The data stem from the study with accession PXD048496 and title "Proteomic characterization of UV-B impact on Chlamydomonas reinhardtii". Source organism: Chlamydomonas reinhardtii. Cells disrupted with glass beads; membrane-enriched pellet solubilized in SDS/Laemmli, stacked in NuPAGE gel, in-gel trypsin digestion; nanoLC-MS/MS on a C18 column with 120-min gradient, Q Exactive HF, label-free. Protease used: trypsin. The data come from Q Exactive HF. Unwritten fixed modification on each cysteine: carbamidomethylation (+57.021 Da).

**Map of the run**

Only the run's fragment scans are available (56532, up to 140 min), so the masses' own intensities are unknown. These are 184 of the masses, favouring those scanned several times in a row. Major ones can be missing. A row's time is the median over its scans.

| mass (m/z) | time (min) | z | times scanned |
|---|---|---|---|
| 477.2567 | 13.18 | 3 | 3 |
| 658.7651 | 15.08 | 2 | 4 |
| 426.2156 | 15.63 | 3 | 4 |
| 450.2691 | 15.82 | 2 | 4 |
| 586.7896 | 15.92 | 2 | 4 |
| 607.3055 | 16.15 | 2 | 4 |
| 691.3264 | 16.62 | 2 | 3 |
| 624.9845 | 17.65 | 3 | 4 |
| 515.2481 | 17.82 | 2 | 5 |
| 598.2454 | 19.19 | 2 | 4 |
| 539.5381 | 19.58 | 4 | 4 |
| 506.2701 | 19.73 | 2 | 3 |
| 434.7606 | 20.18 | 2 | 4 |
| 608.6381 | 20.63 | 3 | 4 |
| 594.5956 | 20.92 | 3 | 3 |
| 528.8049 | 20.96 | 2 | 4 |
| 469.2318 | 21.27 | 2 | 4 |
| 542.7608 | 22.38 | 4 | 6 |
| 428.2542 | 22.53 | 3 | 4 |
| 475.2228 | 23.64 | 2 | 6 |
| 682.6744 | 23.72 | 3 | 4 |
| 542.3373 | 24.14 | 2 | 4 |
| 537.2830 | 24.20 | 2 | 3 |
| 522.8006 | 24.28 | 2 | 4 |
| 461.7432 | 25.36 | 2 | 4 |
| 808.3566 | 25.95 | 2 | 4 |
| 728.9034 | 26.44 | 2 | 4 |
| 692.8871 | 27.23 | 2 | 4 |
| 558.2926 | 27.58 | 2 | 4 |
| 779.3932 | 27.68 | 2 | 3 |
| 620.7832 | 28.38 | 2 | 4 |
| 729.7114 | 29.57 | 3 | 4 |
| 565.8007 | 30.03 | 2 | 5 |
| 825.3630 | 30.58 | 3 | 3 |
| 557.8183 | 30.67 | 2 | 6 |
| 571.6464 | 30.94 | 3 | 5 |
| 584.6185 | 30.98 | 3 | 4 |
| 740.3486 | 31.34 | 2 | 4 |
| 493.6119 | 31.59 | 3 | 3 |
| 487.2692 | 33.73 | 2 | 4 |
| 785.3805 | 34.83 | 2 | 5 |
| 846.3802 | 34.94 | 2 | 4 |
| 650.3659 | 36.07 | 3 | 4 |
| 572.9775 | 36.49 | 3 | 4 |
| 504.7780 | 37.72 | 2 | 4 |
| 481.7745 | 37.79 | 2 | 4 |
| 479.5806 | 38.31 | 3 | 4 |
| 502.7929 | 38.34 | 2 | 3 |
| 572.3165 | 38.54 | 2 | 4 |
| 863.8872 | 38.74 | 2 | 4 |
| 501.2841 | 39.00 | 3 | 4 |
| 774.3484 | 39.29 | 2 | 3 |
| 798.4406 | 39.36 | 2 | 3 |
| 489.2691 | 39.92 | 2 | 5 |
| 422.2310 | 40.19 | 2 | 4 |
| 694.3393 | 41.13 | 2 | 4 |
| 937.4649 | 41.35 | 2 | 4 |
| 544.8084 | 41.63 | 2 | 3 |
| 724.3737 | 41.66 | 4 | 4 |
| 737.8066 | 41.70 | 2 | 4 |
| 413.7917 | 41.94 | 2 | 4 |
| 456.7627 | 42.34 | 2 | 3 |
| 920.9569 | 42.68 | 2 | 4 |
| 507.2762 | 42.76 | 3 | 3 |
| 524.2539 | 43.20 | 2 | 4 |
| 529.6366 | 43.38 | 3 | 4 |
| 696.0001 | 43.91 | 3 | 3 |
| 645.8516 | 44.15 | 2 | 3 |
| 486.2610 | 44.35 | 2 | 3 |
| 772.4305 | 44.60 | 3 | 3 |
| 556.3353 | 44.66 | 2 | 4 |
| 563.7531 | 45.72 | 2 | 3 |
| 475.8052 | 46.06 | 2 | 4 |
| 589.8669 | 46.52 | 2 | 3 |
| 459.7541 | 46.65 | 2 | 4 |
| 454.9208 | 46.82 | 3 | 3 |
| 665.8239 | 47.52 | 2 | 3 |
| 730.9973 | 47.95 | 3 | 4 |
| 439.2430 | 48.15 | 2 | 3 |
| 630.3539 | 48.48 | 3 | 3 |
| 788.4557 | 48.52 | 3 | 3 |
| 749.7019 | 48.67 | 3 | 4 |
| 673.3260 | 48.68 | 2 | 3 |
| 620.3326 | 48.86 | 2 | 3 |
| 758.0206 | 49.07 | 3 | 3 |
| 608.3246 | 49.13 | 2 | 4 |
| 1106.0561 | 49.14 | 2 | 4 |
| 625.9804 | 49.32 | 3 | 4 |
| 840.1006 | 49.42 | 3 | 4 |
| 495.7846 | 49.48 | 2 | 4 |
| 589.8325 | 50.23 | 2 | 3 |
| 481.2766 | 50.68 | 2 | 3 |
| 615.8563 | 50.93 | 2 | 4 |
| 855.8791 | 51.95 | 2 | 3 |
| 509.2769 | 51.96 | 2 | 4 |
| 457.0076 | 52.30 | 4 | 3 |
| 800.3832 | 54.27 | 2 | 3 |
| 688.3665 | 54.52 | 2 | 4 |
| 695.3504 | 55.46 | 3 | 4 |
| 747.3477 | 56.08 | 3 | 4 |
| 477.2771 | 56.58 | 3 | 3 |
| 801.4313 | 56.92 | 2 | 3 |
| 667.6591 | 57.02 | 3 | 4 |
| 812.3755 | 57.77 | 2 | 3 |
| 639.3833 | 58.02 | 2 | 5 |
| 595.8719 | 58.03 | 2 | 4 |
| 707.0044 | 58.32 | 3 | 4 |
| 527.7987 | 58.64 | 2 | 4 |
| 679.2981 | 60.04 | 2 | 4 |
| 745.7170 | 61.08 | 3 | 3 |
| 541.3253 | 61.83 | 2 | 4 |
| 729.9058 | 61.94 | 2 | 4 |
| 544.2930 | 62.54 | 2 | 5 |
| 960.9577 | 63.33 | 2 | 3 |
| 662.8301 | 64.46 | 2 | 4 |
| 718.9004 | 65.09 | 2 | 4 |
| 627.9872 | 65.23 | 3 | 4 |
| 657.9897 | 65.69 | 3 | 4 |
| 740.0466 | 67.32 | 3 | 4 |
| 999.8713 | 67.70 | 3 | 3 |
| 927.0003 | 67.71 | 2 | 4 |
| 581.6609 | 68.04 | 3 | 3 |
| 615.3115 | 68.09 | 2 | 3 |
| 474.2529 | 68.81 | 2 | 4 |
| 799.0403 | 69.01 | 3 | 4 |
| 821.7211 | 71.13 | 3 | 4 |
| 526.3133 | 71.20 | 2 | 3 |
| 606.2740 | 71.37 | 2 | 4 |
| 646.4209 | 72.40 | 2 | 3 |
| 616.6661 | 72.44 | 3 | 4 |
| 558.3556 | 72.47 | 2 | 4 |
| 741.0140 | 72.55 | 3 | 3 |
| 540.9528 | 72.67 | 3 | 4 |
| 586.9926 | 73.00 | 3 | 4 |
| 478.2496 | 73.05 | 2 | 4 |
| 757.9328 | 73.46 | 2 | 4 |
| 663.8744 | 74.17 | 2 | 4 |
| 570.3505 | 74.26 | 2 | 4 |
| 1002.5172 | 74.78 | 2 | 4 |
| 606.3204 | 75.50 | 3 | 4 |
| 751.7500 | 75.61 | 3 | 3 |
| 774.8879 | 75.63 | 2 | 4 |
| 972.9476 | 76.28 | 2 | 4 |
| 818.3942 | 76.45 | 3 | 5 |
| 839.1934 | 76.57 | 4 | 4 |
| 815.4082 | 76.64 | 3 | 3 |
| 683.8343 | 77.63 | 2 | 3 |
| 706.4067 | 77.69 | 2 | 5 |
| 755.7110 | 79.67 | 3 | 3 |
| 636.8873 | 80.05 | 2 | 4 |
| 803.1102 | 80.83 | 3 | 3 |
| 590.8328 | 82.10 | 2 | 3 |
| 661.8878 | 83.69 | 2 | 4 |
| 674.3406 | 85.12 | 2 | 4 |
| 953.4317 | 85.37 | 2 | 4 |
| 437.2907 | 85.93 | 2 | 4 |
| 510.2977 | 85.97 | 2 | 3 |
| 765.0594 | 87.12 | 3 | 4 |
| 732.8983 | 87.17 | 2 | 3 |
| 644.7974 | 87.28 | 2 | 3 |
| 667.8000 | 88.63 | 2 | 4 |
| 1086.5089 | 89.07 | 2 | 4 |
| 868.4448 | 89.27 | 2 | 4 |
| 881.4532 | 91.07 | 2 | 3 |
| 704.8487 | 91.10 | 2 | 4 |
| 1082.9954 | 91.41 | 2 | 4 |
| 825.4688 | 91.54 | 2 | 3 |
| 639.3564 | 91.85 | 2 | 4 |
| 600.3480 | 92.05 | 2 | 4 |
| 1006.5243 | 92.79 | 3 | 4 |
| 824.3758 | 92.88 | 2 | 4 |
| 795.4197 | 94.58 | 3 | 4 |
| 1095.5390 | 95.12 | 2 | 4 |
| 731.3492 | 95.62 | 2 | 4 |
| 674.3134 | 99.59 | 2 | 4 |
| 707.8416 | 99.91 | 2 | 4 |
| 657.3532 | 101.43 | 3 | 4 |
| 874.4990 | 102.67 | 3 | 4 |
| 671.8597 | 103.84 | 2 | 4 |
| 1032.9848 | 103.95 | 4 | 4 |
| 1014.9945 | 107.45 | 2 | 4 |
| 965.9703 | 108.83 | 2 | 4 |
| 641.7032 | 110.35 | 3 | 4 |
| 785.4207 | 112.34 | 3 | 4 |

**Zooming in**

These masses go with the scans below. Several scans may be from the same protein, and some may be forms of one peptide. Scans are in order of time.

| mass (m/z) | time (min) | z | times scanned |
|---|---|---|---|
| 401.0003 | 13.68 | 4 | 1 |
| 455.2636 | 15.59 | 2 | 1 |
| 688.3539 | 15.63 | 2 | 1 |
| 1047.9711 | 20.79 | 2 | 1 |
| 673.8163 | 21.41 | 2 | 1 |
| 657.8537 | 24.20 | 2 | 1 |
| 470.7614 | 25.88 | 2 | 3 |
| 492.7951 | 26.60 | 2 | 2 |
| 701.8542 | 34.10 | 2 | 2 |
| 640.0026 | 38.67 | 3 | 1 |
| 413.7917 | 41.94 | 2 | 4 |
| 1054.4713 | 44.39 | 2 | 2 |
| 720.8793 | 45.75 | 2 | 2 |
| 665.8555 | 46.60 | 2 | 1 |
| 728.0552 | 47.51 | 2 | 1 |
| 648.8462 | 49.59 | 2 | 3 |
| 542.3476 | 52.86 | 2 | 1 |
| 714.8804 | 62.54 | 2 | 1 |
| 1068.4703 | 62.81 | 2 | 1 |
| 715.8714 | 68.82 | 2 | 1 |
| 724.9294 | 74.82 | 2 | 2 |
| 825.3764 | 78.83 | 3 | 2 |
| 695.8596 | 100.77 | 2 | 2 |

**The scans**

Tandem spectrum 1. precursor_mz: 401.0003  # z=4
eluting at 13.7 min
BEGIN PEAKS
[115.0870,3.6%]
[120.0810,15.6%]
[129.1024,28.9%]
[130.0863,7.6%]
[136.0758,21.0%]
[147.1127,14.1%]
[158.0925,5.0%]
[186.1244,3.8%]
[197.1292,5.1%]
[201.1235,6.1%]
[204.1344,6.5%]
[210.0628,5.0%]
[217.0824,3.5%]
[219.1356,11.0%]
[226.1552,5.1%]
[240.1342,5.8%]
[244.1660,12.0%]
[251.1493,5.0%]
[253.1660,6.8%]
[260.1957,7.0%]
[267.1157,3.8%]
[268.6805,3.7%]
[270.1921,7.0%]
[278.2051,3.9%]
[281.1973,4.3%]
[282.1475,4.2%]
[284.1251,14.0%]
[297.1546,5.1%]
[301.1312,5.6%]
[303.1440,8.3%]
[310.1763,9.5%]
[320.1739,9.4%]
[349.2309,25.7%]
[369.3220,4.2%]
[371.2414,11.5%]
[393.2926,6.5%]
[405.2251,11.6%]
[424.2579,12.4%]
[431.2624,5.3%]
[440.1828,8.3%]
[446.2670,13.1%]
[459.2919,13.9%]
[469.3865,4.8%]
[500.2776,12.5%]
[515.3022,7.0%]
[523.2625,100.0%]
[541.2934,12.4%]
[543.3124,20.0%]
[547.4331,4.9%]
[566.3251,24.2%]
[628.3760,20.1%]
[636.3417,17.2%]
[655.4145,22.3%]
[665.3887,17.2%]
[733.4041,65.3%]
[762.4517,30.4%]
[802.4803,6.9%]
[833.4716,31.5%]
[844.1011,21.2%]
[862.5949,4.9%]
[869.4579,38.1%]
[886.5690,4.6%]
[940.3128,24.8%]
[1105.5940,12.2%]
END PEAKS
Fragment ions: 147.1127 (y1), 244.1660 (y2), 459.2919 (y4), 655.4145 (y6), 129.1024 (y1-H2O), 130.0863 (y1-NH3), 226.1552 (y2-H2O)
Best match: APSGPKPVVIPVSKPK 90%
From: SAM-dependent MTase RsmB/NOP-type domain-containing protein (CHLRE_06g273413v5, A0A2K3DNJ8)

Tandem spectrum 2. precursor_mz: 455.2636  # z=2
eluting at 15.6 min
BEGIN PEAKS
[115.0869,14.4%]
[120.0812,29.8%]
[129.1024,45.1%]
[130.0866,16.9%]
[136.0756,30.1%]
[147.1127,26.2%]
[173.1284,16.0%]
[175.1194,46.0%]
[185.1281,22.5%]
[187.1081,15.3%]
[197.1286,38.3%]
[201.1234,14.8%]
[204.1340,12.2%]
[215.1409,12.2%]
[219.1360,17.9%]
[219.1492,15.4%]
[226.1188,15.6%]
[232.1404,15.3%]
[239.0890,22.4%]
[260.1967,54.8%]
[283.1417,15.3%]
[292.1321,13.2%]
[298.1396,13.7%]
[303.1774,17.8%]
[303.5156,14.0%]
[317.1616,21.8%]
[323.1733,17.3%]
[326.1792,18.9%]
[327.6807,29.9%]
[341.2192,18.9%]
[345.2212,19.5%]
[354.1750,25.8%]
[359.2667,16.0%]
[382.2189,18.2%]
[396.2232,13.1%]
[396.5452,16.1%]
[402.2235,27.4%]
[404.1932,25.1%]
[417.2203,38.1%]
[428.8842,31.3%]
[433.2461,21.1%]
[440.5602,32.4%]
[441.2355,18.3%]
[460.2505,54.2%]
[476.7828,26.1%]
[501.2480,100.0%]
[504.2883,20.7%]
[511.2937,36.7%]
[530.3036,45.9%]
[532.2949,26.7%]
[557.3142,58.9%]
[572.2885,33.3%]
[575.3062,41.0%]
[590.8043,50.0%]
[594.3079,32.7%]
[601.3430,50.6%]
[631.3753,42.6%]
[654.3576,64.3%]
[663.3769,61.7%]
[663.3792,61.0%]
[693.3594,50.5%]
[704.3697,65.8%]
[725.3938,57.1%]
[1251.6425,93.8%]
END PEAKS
Fragment ions: 175.1194 (y1), 345.2212 (y3), 460.2505 (y4), 654.3576 (y6), 327.6807 (y6++), 725.3938 (y7), 185.1281 (b2)
Best match: ALAPPDVAR 85%
From: Lon protease homolog (CHLRE_06g281350v5, A0A2K3DPT0)

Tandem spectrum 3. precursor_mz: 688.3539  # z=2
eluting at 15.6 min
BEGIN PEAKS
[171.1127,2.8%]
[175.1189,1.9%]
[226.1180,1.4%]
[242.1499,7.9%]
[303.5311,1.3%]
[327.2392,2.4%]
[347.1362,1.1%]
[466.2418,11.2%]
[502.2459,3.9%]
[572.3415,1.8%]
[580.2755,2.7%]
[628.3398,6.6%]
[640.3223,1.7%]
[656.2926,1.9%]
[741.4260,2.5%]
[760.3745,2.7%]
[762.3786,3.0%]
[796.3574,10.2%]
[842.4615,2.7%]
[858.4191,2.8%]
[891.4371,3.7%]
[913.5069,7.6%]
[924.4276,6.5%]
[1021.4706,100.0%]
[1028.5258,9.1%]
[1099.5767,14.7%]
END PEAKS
Fragment ions: 175.1189 (y1), 466.2418 (y3), 796.3574 (y6), 1021.4706 (y8), 171.1127 (b2), 242.1499 (b3), 226.1180 (internal PQ)
Best match: LGAIPQN(deam)TNYQR 70% / LGAIPQNTN(deam)YQR 25%
From: Pherophorin domain-containing protein (CHLRE_06g258800v5, A0A2K3DMI5)

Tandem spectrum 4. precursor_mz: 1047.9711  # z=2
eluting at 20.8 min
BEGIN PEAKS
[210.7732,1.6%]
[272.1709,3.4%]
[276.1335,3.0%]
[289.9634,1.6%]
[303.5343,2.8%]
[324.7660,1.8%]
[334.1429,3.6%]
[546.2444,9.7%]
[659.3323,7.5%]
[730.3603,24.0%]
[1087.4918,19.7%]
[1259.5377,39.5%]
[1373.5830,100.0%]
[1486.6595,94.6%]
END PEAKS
Fragment ions: 272.1709 (y2), 546.2444 (y4), 659.3323 (y5), 730.3603 (y6), 1087.4918 (y9), 1259.5377 (y11), 1373.5830 (y12), 1486.6595 (y13), 276.1335 (b2), 334.1429 (internal M(ox)SV)
Best match: FQM(ox)SVINGDQNDAINCPR 99%
From: Pherophorin domain-containing protein (CHLRE_06g258800v5, A0A2K3DMI5)

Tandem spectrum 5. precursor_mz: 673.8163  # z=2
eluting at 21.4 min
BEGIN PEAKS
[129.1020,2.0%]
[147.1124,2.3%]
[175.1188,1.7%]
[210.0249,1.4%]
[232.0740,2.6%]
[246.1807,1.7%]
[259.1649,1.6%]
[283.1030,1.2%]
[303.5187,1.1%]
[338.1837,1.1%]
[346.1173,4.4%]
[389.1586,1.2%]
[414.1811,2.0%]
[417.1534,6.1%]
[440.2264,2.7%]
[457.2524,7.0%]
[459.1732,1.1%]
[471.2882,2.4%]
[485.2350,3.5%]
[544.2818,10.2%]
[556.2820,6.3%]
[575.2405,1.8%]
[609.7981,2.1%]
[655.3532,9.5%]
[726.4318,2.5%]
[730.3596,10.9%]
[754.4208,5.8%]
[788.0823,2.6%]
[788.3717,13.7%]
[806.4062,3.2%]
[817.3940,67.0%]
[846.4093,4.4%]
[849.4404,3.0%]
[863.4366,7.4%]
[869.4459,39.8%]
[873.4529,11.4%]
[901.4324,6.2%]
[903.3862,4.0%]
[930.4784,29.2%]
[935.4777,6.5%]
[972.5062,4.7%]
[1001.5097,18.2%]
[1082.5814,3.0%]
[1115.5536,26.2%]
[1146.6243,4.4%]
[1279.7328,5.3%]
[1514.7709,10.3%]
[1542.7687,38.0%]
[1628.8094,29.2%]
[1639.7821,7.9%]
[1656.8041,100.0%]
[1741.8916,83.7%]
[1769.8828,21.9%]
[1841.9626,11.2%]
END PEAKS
Fragment ions: 175.1188 (y1), 457.2524 (y4), 544.2818 (y5), 730.3596 (y6), 817.3940 (y7), 930.4784 (y8), 1001.5097 (y9), 1115.5536 (y10), 232.0740 (b2), 346.1173 (b3), 417.1534 (b4), 440.2264 (y4-NH3), 389.1586 (a4)
Best match: ACNAISWSPQGR 99%
From: Eukaryotic translation initiation factor 3 subunit B (CHLRE_03g190100v5, A8IRV6)

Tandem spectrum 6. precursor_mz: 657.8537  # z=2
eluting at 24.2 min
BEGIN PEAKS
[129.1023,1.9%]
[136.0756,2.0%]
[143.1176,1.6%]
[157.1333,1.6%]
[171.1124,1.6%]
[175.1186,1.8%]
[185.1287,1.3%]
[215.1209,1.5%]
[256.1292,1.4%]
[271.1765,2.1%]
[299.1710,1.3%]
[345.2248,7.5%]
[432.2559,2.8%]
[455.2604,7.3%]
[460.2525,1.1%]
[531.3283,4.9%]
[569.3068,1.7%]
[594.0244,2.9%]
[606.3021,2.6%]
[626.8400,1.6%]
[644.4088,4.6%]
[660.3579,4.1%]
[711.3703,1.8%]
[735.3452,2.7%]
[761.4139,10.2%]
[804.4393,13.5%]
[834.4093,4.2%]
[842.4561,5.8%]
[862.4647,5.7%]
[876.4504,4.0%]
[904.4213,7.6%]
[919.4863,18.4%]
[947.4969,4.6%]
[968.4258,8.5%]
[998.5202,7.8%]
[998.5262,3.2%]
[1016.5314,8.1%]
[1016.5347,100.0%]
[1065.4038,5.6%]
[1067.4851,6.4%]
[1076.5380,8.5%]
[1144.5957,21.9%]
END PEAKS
Fragment ions: 175.1186 (y1), 345.2248 (y3), 460.2525 (y4), 761.4139 (y7), 862.4647 (y8), 919.4863 (y9), 1016.5347 (y10), 1144.5957 (y12), 171.1124 (b2), 299.1710 (b4), 271.1765 (y2-NH3), 998.5262 (y10-H2O), 143.1176 (a2), 256.1292 (internal PGT)
Best match: AVGAPGTTSLDGLR 99%
From: Thiamine pyrimidine synthase (CHLRE_07g332450v5, A8IGU4)

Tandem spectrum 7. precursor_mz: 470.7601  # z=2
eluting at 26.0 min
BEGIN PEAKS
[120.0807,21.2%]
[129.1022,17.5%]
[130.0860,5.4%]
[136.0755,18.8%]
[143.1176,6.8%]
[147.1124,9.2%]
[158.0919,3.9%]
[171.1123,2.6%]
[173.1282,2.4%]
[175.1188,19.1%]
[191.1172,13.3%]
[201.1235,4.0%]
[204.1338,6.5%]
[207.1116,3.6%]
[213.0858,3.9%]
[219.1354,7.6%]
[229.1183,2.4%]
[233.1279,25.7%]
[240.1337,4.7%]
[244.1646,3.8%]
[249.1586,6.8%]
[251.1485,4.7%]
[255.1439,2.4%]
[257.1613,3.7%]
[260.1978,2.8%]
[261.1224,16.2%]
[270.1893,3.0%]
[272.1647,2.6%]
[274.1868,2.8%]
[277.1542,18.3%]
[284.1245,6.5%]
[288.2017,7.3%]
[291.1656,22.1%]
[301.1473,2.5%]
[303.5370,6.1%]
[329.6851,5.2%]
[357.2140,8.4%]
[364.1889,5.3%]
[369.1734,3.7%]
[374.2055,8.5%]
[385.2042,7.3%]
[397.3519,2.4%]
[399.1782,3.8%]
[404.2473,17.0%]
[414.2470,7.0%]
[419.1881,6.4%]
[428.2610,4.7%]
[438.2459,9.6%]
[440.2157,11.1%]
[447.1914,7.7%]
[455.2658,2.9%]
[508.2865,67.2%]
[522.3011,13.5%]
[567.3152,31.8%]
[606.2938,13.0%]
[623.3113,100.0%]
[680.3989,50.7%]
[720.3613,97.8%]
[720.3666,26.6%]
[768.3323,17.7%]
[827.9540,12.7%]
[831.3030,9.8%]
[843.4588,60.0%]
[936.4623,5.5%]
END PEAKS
Fragment ions: 147.1124 (y1), 204.1338 (y2), 291.1656 (y3), 404.2473 (y4), 567.3152 (y5), 680.3989 (y6), 843.4588 (y7), 261.1224 (b2), 374.2055 (b3), 129.1022 (y1-H2O), 130.0860 (y1-NH3), 233.1279 (a2), 364.1889 (internal YLS), 440.2157 (internal YLY), 136.0755 (imm Y)
Best match: PYLYLSGK 99%
From: Pherophorin domain-containing protein (CHLRE_06g258800v5, A0A2K3DMI5)

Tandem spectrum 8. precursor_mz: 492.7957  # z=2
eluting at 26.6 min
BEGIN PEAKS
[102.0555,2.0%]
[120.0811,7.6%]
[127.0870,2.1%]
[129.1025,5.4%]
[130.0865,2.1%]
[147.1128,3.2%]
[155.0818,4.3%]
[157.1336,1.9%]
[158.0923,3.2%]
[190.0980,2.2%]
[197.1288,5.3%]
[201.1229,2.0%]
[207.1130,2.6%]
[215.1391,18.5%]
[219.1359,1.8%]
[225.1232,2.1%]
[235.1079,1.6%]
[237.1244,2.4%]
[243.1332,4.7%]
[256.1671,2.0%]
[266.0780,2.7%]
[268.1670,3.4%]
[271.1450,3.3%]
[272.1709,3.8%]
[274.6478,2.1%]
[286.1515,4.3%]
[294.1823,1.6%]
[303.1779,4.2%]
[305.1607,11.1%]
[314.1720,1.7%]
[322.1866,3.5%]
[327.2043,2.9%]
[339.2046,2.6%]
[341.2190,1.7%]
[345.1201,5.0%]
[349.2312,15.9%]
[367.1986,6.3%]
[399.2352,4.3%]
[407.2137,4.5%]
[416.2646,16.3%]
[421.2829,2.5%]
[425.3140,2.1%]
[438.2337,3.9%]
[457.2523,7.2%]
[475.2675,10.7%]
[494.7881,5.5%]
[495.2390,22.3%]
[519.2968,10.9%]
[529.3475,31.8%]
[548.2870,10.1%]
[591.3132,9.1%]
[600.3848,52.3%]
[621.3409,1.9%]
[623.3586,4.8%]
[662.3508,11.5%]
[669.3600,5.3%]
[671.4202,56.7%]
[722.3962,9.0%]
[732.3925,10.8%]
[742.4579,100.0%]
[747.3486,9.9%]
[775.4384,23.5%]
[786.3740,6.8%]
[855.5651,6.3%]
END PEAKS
Fragment ions: 303.1779 (y2), 416.2646 (y3), 529.3475 (y4), 600.3848 (y5), 671.4202 (y6), 742.4579 (y7), 243.1332 (b2), 314.1720 (b3), 158.0923 (y1-NH3), 286.1515 (y2-NH3), 399.2352 (y3-NH3), 225.1232 (b2-H2O), 367.1986 (b4-H2O), 438.2337 (b5-H2O), 102.0555 (a1), 215.1391 (a2), 256.1671 (internal LAA), 327.2043 (internal LAAA)
Best match: ELAAALIQR 99%
From: SAM-dependent MTase RsmB/NOP-type domain-containing protein (CHLRE_06g273413v5, A0A2K3DNJ8)

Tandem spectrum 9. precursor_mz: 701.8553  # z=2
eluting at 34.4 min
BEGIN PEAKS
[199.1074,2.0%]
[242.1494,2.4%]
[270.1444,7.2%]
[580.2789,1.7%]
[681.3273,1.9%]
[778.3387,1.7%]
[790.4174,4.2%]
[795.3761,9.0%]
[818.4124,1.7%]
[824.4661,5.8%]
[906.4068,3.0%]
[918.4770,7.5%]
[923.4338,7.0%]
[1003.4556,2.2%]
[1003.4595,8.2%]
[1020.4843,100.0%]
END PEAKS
Fragment ions: 580.2789 (y4), 681.3273 (y5), 795.3761 (y6), 923.4338 (y7), 1020.4843 (y8), 199.1074 (b2), 270.1444 (b3), 778.3387 (y6-NH3), 906.4068 (y7-NH3), 1003.4595 (y8-NH3), 242.1494 (a3)
Best match: (fo)-LGAIPQNTNYQR 85%
From: Pherophorin domain-containing protein (CHLRE_06g258800v5, A0A2K3DMI5)

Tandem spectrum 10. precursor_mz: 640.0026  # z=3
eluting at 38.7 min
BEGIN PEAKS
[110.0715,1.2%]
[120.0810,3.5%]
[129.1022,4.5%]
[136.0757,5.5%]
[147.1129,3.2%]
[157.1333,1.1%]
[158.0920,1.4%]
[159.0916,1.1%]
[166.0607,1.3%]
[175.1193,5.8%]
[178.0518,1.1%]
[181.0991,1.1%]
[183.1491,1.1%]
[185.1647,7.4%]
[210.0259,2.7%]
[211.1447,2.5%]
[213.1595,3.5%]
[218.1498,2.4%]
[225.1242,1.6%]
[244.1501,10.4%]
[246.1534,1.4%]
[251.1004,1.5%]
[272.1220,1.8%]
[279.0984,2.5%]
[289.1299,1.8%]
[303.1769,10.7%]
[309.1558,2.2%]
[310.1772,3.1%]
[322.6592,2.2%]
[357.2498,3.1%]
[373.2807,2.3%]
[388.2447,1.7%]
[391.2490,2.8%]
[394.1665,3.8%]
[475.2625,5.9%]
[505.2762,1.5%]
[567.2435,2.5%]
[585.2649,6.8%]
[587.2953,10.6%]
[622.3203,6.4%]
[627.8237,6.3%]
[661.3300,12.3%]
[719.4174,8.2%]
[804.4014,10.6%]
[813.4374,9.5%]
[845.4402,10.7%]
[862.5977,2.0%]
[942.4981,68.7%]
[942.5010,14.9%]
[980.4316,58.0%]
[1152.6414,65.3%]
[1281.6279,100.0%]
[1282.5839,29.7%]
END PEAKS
Fragment ions: 175.1193 (y1), 475.2625 (y4), 661.3300 (y6), 845.4402 (y8), 942.5010 (y9), 1152.6414 (y11), 213.1595 (b2), 158.0920 (y1-NH3), 322.6592 (y6-NH3++), 185.1647 (a2), 136.0757 (imm Y)
Best match: LVYDSSTPLPALADGKDR 90%
From: Pherophorin domain-containing protein (CHLRE_14g612633v5, A0A2K3CXE4)

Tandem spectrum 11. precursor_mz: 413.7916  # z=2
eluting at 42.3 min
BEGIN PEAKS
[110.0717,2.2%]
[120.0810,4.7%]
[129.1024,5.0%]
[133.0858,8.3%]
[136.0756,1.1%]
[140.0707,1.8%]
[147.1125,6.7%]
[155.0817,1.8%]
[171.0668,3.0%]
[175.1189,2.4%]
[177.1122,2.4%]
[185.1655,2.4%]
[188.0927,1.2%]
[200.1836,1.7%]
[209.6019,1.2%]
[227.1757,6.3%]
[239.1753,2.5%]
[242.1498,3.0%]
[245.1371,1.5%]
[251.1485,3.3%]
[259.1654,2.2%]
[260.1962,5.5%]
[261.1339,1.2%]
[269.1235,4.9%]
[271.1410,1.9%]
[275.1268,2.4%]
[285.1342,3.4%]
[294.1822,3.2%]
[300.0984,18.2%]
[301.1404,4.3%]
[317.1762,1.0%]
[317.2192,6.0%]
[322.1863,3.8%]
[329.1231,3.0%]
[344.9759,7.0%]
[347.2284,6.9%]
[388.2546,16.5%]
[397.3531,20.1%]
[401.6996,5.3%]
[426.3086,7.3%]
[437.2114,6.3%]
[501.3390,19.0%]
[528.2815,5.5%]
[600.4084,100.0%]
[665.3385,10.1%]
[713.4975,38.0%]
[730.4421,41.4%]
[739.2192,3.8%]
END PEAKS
Fragment ions: 147.1125 (y1), 260.1962 (y2), 317.2192 (y3), 388.2546 (y4), 501.3390 (y5), 600.4084 (y6), 713.4975 (y7), 227.1757 (b2), 129.1024 (y1-H2O), 242.1498 (internal LAG)
Best match: IIVLAGLK 99%
From: Eukaryotic translation initiation factor 3 subunit B (CHLRE_03g190100v5, A8IRV6)

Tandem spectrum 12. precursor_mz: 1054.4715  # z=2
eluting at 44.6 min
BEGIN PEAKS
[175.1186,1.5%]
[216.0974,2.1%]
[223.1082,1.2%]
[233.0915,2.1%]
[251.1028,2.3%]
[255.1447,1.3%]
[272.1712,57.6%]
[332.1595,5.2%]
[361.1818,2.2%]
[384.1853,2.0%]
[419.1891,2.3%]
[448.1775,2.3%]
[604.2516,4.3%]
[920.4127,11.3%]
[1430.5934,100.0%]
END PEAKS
Fragment ions: 175.1186 (y1), 272.1712 (y2), 604.2516 (y5), 1430.5934 (y13), 251.1028 (b2), 255.1447 (y2-NH3), 920.4127 (y17-H2O++), 233.0915 (b2-H2O), 332.1595 (b3-H2O), 419.1891 (b4-H2O), 223.1082 (a2), 216.0974 (internal SQ)
Best match: YSVSQIGTAETGFYCGDPR 90%
From: Pherophorin domain-containing protein (CHLRE_06g258800v5, A0A2K3DMI5)

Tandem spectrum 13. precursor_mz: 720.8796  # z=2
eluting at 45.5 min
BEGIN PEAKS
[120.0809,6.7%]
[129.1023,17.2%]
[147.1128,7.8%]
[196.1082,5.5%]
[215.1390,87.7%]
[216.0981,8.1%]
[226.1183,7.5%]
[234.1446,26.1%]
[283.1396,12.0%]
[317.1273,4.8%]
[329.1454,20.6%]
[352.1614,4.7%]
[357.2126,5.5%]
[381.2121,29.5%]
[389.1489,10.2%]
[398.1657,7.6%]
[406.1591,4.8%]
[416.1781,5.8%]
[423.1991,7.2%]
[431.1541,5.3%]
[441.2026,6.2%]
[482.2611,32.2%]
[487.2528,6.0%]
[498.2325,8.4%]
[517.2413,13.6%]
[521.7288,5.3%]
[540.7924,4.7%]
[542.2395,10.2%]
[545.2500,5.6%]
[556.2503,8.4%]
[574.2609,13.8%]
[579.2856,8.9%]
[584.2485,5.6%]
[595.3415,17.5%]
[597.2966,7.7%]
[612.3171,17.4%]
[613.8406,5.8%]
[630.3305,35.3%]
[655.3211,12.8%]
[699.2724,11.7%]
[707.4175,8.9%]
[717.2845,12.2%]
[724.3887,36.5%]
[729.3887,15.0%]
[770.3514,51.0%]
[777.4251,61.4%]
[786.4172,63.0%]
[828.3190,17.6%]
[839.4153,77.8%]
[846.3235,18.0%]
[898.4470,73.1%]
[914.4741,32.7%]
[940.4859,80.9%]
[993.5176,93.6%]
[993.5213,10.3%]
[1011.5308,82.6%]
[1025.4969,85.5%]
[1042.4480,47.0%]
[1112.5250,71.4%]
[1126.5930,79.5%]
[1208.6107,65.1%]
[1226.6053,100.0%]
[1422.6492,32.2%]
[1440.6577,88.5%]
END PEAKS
Fragment ions: 215.1390 (y2), 216.0981 (b3), 441.2026 (b6), 498.2325 (b7), 597.2966 (b8), 1226.6053 (b13), 352.1614 (b5-H2O), 423.1991 (b6-H2O), 579.2856 (b8-H2O), 1208.6107 (b13-H2O)
Best match: AGSPGAGVCIDKLPV 90%
From: Pherophorin domain-containing protein (CHLRE_06g258800v5, A0A2K3DMI5)

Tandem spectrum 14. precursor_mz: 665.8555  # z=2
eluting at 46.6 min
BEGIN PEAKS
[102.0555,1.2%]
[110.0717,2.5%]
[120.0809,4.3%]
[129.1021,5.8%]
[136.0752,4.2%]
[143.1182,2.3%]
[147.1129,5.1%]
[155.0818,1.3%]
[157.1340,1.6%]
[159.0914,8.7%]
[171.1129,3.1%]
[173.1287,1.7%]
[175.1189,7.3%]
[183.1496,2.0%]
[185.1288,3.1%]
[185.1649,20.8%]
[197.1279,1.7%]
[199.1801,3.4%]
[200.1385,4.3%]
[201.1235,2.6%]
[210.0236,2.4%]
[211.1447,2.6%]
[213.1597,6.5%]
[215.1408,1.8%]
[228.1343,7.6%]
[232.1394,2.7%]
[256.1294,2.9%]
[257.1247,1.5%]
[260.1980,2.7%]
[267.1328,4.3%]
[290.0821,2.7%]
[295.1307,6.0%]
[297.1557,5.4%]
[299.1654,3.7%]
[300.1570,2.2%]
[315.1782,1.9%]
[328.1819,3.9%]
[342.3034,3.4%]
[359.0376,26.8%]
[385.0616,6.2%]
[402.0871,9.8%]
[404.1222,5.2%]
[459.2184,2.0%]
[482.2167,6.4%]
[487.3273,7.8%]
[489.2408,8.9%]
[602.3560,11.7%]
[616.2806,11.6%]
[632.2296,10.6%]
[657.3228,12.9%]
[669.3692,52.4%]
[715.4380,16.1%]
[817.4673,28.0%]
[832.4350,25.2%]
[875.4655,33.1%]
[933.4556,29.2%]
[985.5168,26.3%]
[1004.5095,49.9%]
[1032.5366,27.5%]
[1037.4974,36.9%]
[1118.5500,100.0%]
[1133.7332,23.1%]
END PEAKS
Fragment ions: 147.1129 (y1), 260.1980 (y2), 487.3273 (y4), 602.3560 (y5), 715.4380 (y6), 875.4655 (y7), 1004.5095 (y8), 1118.5500 (y9), 213.1597 (b2), 616.2806 (b5), 129.1021 (y1-H2O), 185.1649 (a2), 404.1222 (internal NEC), 102.0555 (imm E)
Best match: VINECLDNLIK 99%
From: Cytochrome P450 (CHLRE_01g027550v5, A0A2K3E6G3)

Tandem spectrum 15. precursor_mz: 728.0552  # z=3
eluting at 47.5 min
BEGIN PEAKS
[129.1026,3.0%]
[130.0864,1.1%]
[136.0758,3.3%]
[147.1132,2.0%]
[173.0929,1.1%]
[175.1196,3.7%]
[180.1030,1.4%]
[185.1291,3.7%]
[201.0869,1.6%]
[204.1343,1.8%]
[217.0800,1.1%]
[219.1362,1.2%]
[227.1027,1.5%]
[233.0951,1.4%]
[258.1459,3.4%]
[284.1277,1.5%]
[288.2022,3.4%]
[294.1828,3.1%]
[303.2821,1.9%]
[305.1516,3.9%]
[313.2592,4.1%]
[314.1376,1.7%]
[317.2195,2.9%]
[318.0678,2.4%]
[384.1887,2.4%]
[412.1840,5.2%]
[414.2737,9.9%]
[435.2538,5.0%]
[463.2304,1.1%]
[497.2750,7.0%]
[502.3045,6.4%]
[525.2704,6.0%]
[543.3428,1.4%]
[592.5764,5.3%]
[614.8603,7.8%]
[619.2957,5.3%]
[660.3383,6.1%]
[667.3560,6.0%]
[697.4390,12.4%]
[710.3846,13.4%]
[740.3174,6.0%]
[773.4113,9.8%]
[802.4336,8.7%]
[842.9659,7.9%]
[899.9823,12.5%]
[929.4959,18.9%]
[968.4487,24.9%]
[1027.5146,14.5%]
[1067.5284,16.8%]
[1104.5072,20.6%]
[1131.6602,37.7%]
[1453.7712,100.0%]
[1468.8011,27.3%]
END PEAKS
Fragment ions: 147.1132 (y1), 204.1343 (y2), 317.2195 (y3), 414.2737 (y4), 802.4336 (y8), 1468.8011 (y15), 185.1291 (b2), 129.1026 (y1-H2O), 130.0864 (y1-NH3), 136.0758 (imm Y)
Best match: ALAEDTLPAGLRGDPAGYPIGK 90%
From: Cytochrome P450 (CHLRE_01g027550v5, A0A2K3E6G3)

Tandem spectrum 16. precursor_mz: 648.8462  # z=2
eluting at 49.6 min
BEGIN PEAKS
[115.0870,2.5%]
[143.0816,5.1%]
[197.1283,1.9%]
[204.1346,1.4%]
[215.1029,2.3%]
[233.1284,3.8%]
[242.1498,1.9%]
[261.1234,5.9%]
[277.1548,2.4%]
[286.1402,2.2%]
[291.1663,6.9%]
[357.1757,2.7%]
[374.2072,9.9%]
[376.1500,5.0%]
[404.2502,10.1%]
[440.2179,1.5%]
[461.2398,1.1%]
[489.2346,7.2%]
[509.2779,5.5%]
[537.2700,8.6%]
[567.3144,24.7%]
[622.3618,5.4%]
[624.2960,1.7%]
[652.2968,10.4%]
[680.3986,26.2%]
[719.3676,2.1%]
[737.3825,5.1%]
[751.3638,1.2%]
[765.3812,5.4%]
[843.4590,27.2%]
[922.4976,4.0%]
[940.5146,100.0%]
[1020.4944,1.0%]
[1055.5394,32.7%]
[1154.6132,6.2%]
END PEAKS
Relative to scan 7, this peptide measures about 356.17 Da heavier. Recurring here: scan 7's y2, y3, y4, y5, y6 and y7.
Fragment ions: 204.1346 (y2), 291.1663 (y3), 404.2502 (y4), 567.3144 (y5), 680.3986 (y6), 843.4590 (y7), 940.5146 (y8), 1055.5394 (y9), 1154.6132 (y10), 143.0816 (b2), 242.1498 (b3), 357.1757 (b4), 922.4976 (y8-H2O), 115.0870 (a2), 215.1029 (internal VD), 233.1284 (internal PY-CO), 261.1234 (internal PY), 277.1548 (internal YL), 286.1402 (internal AVD), 374.2072 (internal PYL), 376.1500 (internal DPY), 440.2179 (internal YLY), 489.2346 (internal DPYL), 537.2700 (internal PYLY), 737.3825 (internal PYLYLS)
Best match: AAVDPYLYLSGK 99%
From: Pherophorin domain-containing protein (CHLRE_06g258800v5, A0A2K3DMI5)

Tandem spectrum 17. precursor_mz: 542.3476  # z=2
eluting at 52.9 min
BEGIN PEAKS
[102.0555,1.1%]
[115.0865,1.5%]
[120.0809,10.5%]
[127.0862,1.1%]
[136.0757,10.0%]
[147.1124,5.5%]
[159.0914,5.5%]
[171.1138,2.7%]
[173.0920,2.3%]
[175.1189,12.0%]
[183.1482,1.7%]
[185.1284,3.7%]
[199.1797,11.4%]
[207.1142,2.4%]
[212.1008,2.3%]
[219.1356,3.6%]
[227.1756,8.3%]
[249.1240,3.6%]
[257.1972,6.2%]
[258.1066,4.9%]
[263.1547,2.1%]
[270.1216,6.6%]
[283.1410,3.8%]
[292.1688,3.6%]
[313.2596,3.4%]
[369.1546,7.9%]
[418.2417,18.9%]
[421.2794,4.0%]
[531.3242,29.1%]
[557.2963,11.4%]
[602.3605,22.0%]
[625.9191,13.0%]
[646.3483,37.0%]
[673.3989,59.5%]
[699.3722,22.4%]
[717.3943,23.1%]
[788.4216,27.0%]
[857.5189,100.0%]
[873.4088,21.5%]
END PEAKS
Fragment ions: 175.1189 (y1), 602.3605 (y6), 673.3989 (y7), 857.5189 (y9), 227.1756 (b2), 199.1797 (a2), 185.1284 (internal IA)
Best match: LIALAGALVSR 90%
From: Importin N-terminal domain-containing protein (CHLRE_02g078885v5, A0A2K3E0E2)

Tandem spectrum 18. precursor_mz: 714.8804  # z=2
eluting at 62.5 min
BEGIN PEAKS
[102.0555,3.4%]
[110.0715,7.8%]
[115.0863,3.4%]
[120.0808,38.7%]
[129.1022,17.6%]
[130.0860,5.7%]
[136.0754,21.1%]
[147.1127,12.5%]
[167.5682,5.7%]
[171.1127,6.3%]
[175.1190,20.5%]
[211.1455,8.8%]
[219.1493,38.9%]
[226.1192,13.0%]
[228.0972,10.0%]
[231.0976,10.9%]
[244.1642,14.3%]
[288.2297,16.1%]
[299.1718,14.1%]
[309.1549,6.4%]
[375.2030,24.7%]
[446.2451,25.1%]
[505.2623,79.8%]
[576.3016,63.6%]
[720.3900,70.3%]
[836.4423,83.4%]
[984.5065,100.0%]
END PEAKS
Fragment ions: 147.1127 (y1), 505.2623 (y4), 576.3016 (y5), 836.4423 (y7), 375.2030 (b3), 446.2451 (b4), 129.1022 (y1-H2O), 130.0860 (y1-NH3), 219.1493 (a2), 299.1718 (internal VQA), 102.0555 (imm E), 120.0808 (imm F)
Best match: FVQAFFLATQEK 99%
From: NTF2 domain-containing protein (CHLRE_02g092400v5, A0A2K3E1D1)

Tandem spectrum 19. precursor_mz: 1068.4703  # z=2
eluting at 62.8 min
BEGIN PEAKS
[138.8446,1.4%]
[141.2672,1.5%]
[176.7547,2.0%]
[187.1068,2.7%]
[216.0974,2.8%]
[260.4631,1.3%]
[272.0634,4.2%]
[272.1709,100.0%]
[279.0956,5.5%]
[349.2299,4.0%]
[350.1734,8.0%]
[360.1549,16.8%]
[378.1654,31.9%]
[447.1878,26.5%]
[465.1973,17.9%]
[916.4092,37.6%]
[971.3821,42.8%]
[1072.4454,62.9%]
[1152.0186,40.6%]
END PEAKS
Fragment ions: 272.1709 (y2), 1072.4454 (y9), 279.0956 (b2), 378.1654 (b3), 465.1973 (b4), 360.1549 (b3-H2O), 447.1878 (b4-H2O), 350.1734 (a3), 187.1068 (internal SV), 216.0974 (internal SQ)
Best match: (fo)-YSVSQIGTAETGFYCGDPR 40%
From: Pherophorin domain-containing protein (CHLRE_06g258800v5, A0A2K3DMI5), if the peptide is right

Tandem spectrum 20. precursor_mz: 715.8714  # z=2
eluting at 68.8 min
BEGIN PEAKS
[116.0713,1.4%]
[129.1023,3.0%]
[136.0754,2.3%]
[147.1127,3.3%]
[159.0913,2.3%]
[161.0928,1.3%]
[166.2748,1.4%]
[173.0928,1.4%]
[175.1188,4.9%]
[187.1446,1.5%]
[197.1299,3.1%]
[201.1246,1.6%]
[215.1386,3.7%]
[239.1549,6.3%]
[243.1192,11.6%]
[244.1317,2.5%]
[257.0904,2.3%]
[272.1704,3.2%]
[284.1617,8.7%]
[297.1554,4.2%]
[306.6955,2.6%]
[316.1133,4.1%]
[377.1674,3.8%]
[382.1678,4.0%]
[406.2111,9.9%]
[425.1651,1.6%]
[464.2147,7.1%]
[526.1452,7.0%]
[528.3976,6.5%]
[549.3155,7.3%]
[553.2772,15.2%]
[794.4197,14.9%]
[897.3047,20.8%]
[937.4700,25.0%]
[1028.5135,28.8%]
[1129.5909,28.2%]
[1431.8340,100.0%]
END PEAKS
Fragment ions: 147.1127 (y1), 406.2111 (y3), 553.2772 (y4), 794.4197 (y6), 1028.5135 (y8), 129.1023 (y1-H2O), 284.1617 (b3-H2O), 161.0928 (a2), 464.2147 (internal TSFQ)
Best match: STITSFQIFCVK 99%
From: Eukaryotic translation initiation factor 3 subunit B (CHLRE_03g190100v5, A8IRV6)

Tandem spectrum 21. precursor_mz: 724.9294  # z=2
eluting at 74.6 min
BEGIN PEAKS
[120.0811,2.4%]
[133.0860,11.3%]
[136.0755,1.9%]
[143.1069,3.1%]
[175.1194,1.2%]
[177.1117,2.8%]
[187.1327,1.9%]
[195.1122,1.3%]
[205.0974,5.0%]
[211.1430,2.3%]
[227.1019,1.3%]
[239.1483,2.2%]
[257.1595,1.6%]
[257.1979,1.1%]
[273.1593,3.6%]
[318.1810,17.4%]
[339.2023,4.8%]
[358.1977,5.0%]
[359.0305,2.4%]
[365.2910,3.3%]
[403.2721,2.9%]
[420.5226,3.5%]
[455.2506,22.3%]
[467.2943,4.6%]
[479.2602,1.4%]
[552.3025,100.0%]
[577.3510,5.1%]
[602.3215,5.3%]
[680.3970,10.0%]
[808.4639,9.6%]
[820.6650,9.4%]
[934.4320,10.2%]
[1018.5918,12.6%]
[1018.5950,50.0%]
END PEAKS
Fragment ions: 358.1977 (y3), 455.2506 (y4), 552.3025 (y5), 680.3970 (y6), 808.4639 (y7), 1018.5918 (y9), 205.0974 (b2), 318.1810 (b3), 195.1122 (internal PP), 211.1430 (internal LP), 227.1019 (internal PE), 257.1595 (internal QK), 339.2023 (internal PIQ), 467.2943 (internal PIQK), 120.0811 (imm F)
Best match: FGLLPIQKPPPEL 99%
From: Nucleolar protein 10 (CHLRE_05g237700v5, A8J8A6)

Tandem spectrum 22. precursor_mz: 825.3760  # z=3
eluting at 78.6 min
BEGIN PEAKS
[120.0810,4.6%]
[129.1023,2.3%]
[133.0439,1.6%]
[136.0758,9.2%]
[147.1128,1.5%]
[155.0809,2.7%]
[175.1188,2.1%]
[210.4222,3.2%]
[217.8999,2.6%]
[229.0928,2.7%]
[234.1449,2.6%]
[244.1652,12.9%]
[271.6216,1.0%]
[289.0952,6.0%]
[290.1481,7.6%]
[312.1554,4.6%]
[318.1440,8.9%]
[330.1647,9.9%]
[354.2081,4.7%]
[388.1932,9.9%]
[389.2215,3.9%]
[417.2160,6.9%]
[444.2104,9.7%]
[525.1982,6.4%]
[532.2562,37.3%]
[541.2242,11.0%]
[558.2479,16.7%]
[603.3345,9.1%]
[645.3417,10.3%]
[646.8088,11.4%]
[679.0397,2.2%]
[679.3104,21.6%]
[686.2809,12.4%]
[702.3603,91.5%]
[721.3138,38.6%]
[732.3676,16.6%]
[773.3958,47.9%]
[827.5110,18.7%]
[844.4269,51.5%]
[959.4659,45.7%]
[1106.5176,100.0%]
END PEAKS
Fragment ions: 147.1128 (y1), 244.1652 (y2), 532.2562 (y4), 645.3417 (y5), 702.3603 (y6), 773.3958 (y7), 844.4269 (y8), 959.4659 (y9), 1106.5176 (y10), 330.1647 (b3), 444.2104 (b4), 558.2479 (b5), 721.3138 (b6), 129.1023 (y1-H2O), 312.1554 (b3-H2O), 541.2242 (b5-NH3), 155.0809 (internal PG), 229.0928 (internal NN), 289.0952 (internal CQ), 318.1440 (internal PGY), 417.2160 (internal PGYV), 679.3104 (internal PGYVFD), 120.0810 (imm F), 133.0439 (imm C(cam)), 136.0758 (imm Y)
Best match: (fo)-TSLNNYCAPGYVFDAAGICQPK 85%
From: Pherophorin domain-containing protein (CHLRE_06g258800v5, A0A2K3DMI5)

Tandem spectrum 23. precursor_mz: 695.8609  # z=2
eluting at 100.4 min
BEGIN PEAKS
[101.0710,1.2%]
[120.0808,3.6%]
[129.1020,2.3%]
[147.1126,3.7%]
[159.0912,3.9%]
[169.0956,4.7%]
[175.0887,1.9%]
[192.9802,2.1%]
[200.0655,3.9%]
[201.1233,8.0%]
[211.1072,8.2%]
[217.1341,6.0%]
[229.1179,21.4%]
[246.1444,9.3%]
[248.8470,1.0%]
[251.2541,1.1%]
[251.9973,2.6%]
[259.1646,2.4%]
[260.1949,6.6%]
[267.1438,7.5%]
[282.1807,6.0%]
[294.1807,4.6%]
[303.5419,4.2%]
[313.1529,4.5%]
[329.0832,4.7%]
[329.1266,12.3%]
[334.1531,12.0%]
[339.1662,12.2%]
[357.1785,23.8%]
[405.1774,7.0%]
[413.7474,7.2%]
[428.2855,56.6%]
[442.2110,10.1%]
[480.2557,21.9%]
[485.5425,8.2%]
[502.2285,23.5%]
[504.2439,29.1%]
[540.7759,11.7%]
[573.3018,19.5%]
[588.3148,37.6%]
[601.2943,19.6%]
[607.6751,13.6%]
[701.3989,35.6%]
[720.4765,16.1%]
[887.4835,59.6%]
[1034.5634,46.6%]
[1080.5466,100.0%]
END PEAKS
Fragment ions: 147.1126 (y1), 260.1949 (y2), 428.2855 (y4), 588.3148 (y5), 701.3989 (y6), 887.4835 (y7), 229.1179 (b2), 357.1785 (b3), 504.2439 (b4), 129.1020 (y1-H2O), 211.1072 (b2-H2O), 339.1662 (b3-H2O), 201.1233 (a2), 169.0956 (internal PA), 282.1807 (internal PAL), 329.1266 (internal CPA), 334.1531 (internal FW), 442.2110 (internal LCPA), 101.0710 (imm Q), 120.0808 (imm F), 159.0912 (imm W)
Best match: (fo)-TVQFWLCPALK 90%
From: Pherophorin domain-containing protein (CHLRE_06g258800v5, A0A2K3DMI5)

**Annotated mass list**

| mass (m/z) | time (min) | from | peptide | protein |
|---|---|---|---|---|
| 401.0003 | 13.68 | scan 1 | APSGPKPVVIPVSKPK | SAM-dependent MTase RsmB/NOP-type domain-containing protein (A0A2K3DNJ8) |
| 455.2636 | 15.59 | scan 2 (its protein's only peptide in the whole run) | ALAPPDVAR | Lon protease homolog (A0A2K3DPT0) (rests on one peptide) |
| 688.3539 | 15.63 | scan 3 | LGAIPQN(deam)TNYQR (site uncertain) | Pherophorin domain-containing protein (A0A2K3DMI5) |
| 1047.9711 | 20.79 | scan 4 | FQM(ox)SVINGDQNDAINCPR | Pherophorin domain-containing protein (A0A2K3DMI5) |
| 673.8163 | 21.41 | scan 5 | ACNAISWSPQGR | Eukaryotic translation initiation factor 3 subunit B (A8IRV6) |
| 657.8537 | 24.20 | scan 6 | AVGAPGTTSLDGLR | Thiamine pyrimidine synthase (A8IGU4) |
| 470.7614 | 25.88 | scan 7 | PYLYLSGK | Pherophorin domain-containing protein (A0A2K3DMI5) |
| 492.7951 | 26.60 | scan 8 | ELAAALIQR | SAM-dependent MTase RsmB/NOP-type domain-containing protein (A0A2K3DNJ8) |
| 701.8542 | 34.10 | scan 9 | (fo)-LGAIPQNTNYQR | Pherophorin domain-containing protein (A0A2K3DMI5) |
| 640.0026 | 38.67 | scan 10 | LVYDSSTPLPALADGKDR | Pherophorin domain-containing protein (A0A2K3CXE4) |
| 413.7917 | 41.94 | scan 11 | IIVLAGLK | Eukaryotic translation initiation factor 3 subunit B (A8IRV6) |
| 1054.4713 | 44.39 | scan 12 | YSVSQIGTAETGFYCGDPR | Pherophorin domain-containing protein (A0A2K3DMI5) |
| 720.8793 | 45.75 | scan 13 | AGSPGAGVCIDKLPV | Pherophorin domain-containing protein (A0A2K3DMI5) |
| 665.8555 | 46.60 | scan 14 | VINECLDNLIK | Cytochrome P450 (A0A2K3E6G3) |
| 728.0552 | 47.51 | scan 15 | ALAEDTLPAGLRGDPAGYPIGK | Cytochrome P450 (A0A2K3E6G3) |
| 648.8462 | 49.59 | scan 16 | AAVDPYLYLSGK | Pherophorin domain-containing protein (A0A2K3DMI5) |
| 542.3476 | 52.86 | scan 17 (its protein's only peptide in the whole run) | LIALAGALVSR | Importin N-terminal domain-containing protein (A0A2K3E0E2) (rests on one peptide) |
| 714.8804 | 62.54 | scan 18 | FVQAFFLATQEK | NTF2 domain-containing protein (A0A2K3E1D1) |
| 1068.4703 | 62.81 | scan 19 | (fo)-YSVSQIGTAETGFYCGDPR (only a guess) | Pherophorin domain-containing protein (A0A2K3DMI5), if the peptide is right |
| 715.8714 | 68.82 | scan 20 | STITSFQIFCVK | Eukaryotic translation initiation factor 3 subunit B (A8IRV6) |
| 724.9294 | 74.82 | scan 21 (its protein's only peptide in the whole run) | FGLLPIQKPPPEL | Nucleolar protein 10 (A8J8A6) (rests on one peptide) |
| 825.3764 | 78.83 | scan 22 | (fo)-TSLNNYCAPGYVFDAAGICQPK | Pherophorin domain-containing protein (A0A2K3DMI5) |
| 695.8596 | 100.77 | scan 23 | (fo)-TVQFWLCPALK | Pherophorin domain-containing protein (A0A2K3DMI5) |

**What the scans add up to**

- Scans 1 and 8: 2 peptides of SAM-dependent MTase RsmB/NOP-type domain-containing protein (CHLRE_06g273413v5, A0A2K3DNJ8). These scans cover residues 353-361 and 661-676 of its 900 residues.
- Scans 3, 4, 7, 9, 12, 13, 16, 22 and 23: 8 peptides of Pherophorin domain-containing protein (CHLRE_06g258800v5, A0A2K3DMI5). These scans cover residues 211-232, 264-282, 578-589, 856-873, 1125-1135 and 1233-1259 of its 1259 residues. Scan 19 may belong here too.
- Scans 5, 11 and 20: 3 peptides of Eukaryotic translation initiation factor 3 subunit B (CHLRE_03g190100v5, A8IRV6). These scans cover residues 443-454 and 520-539 of its 718 residues.
- Scans 14 and 15: 2 peptides of Cytochrome P450 (CHLRE_01g027550v5, A0A2K3E6G3). These scans cover residues 74-84 and 209-230 of its 381 residues.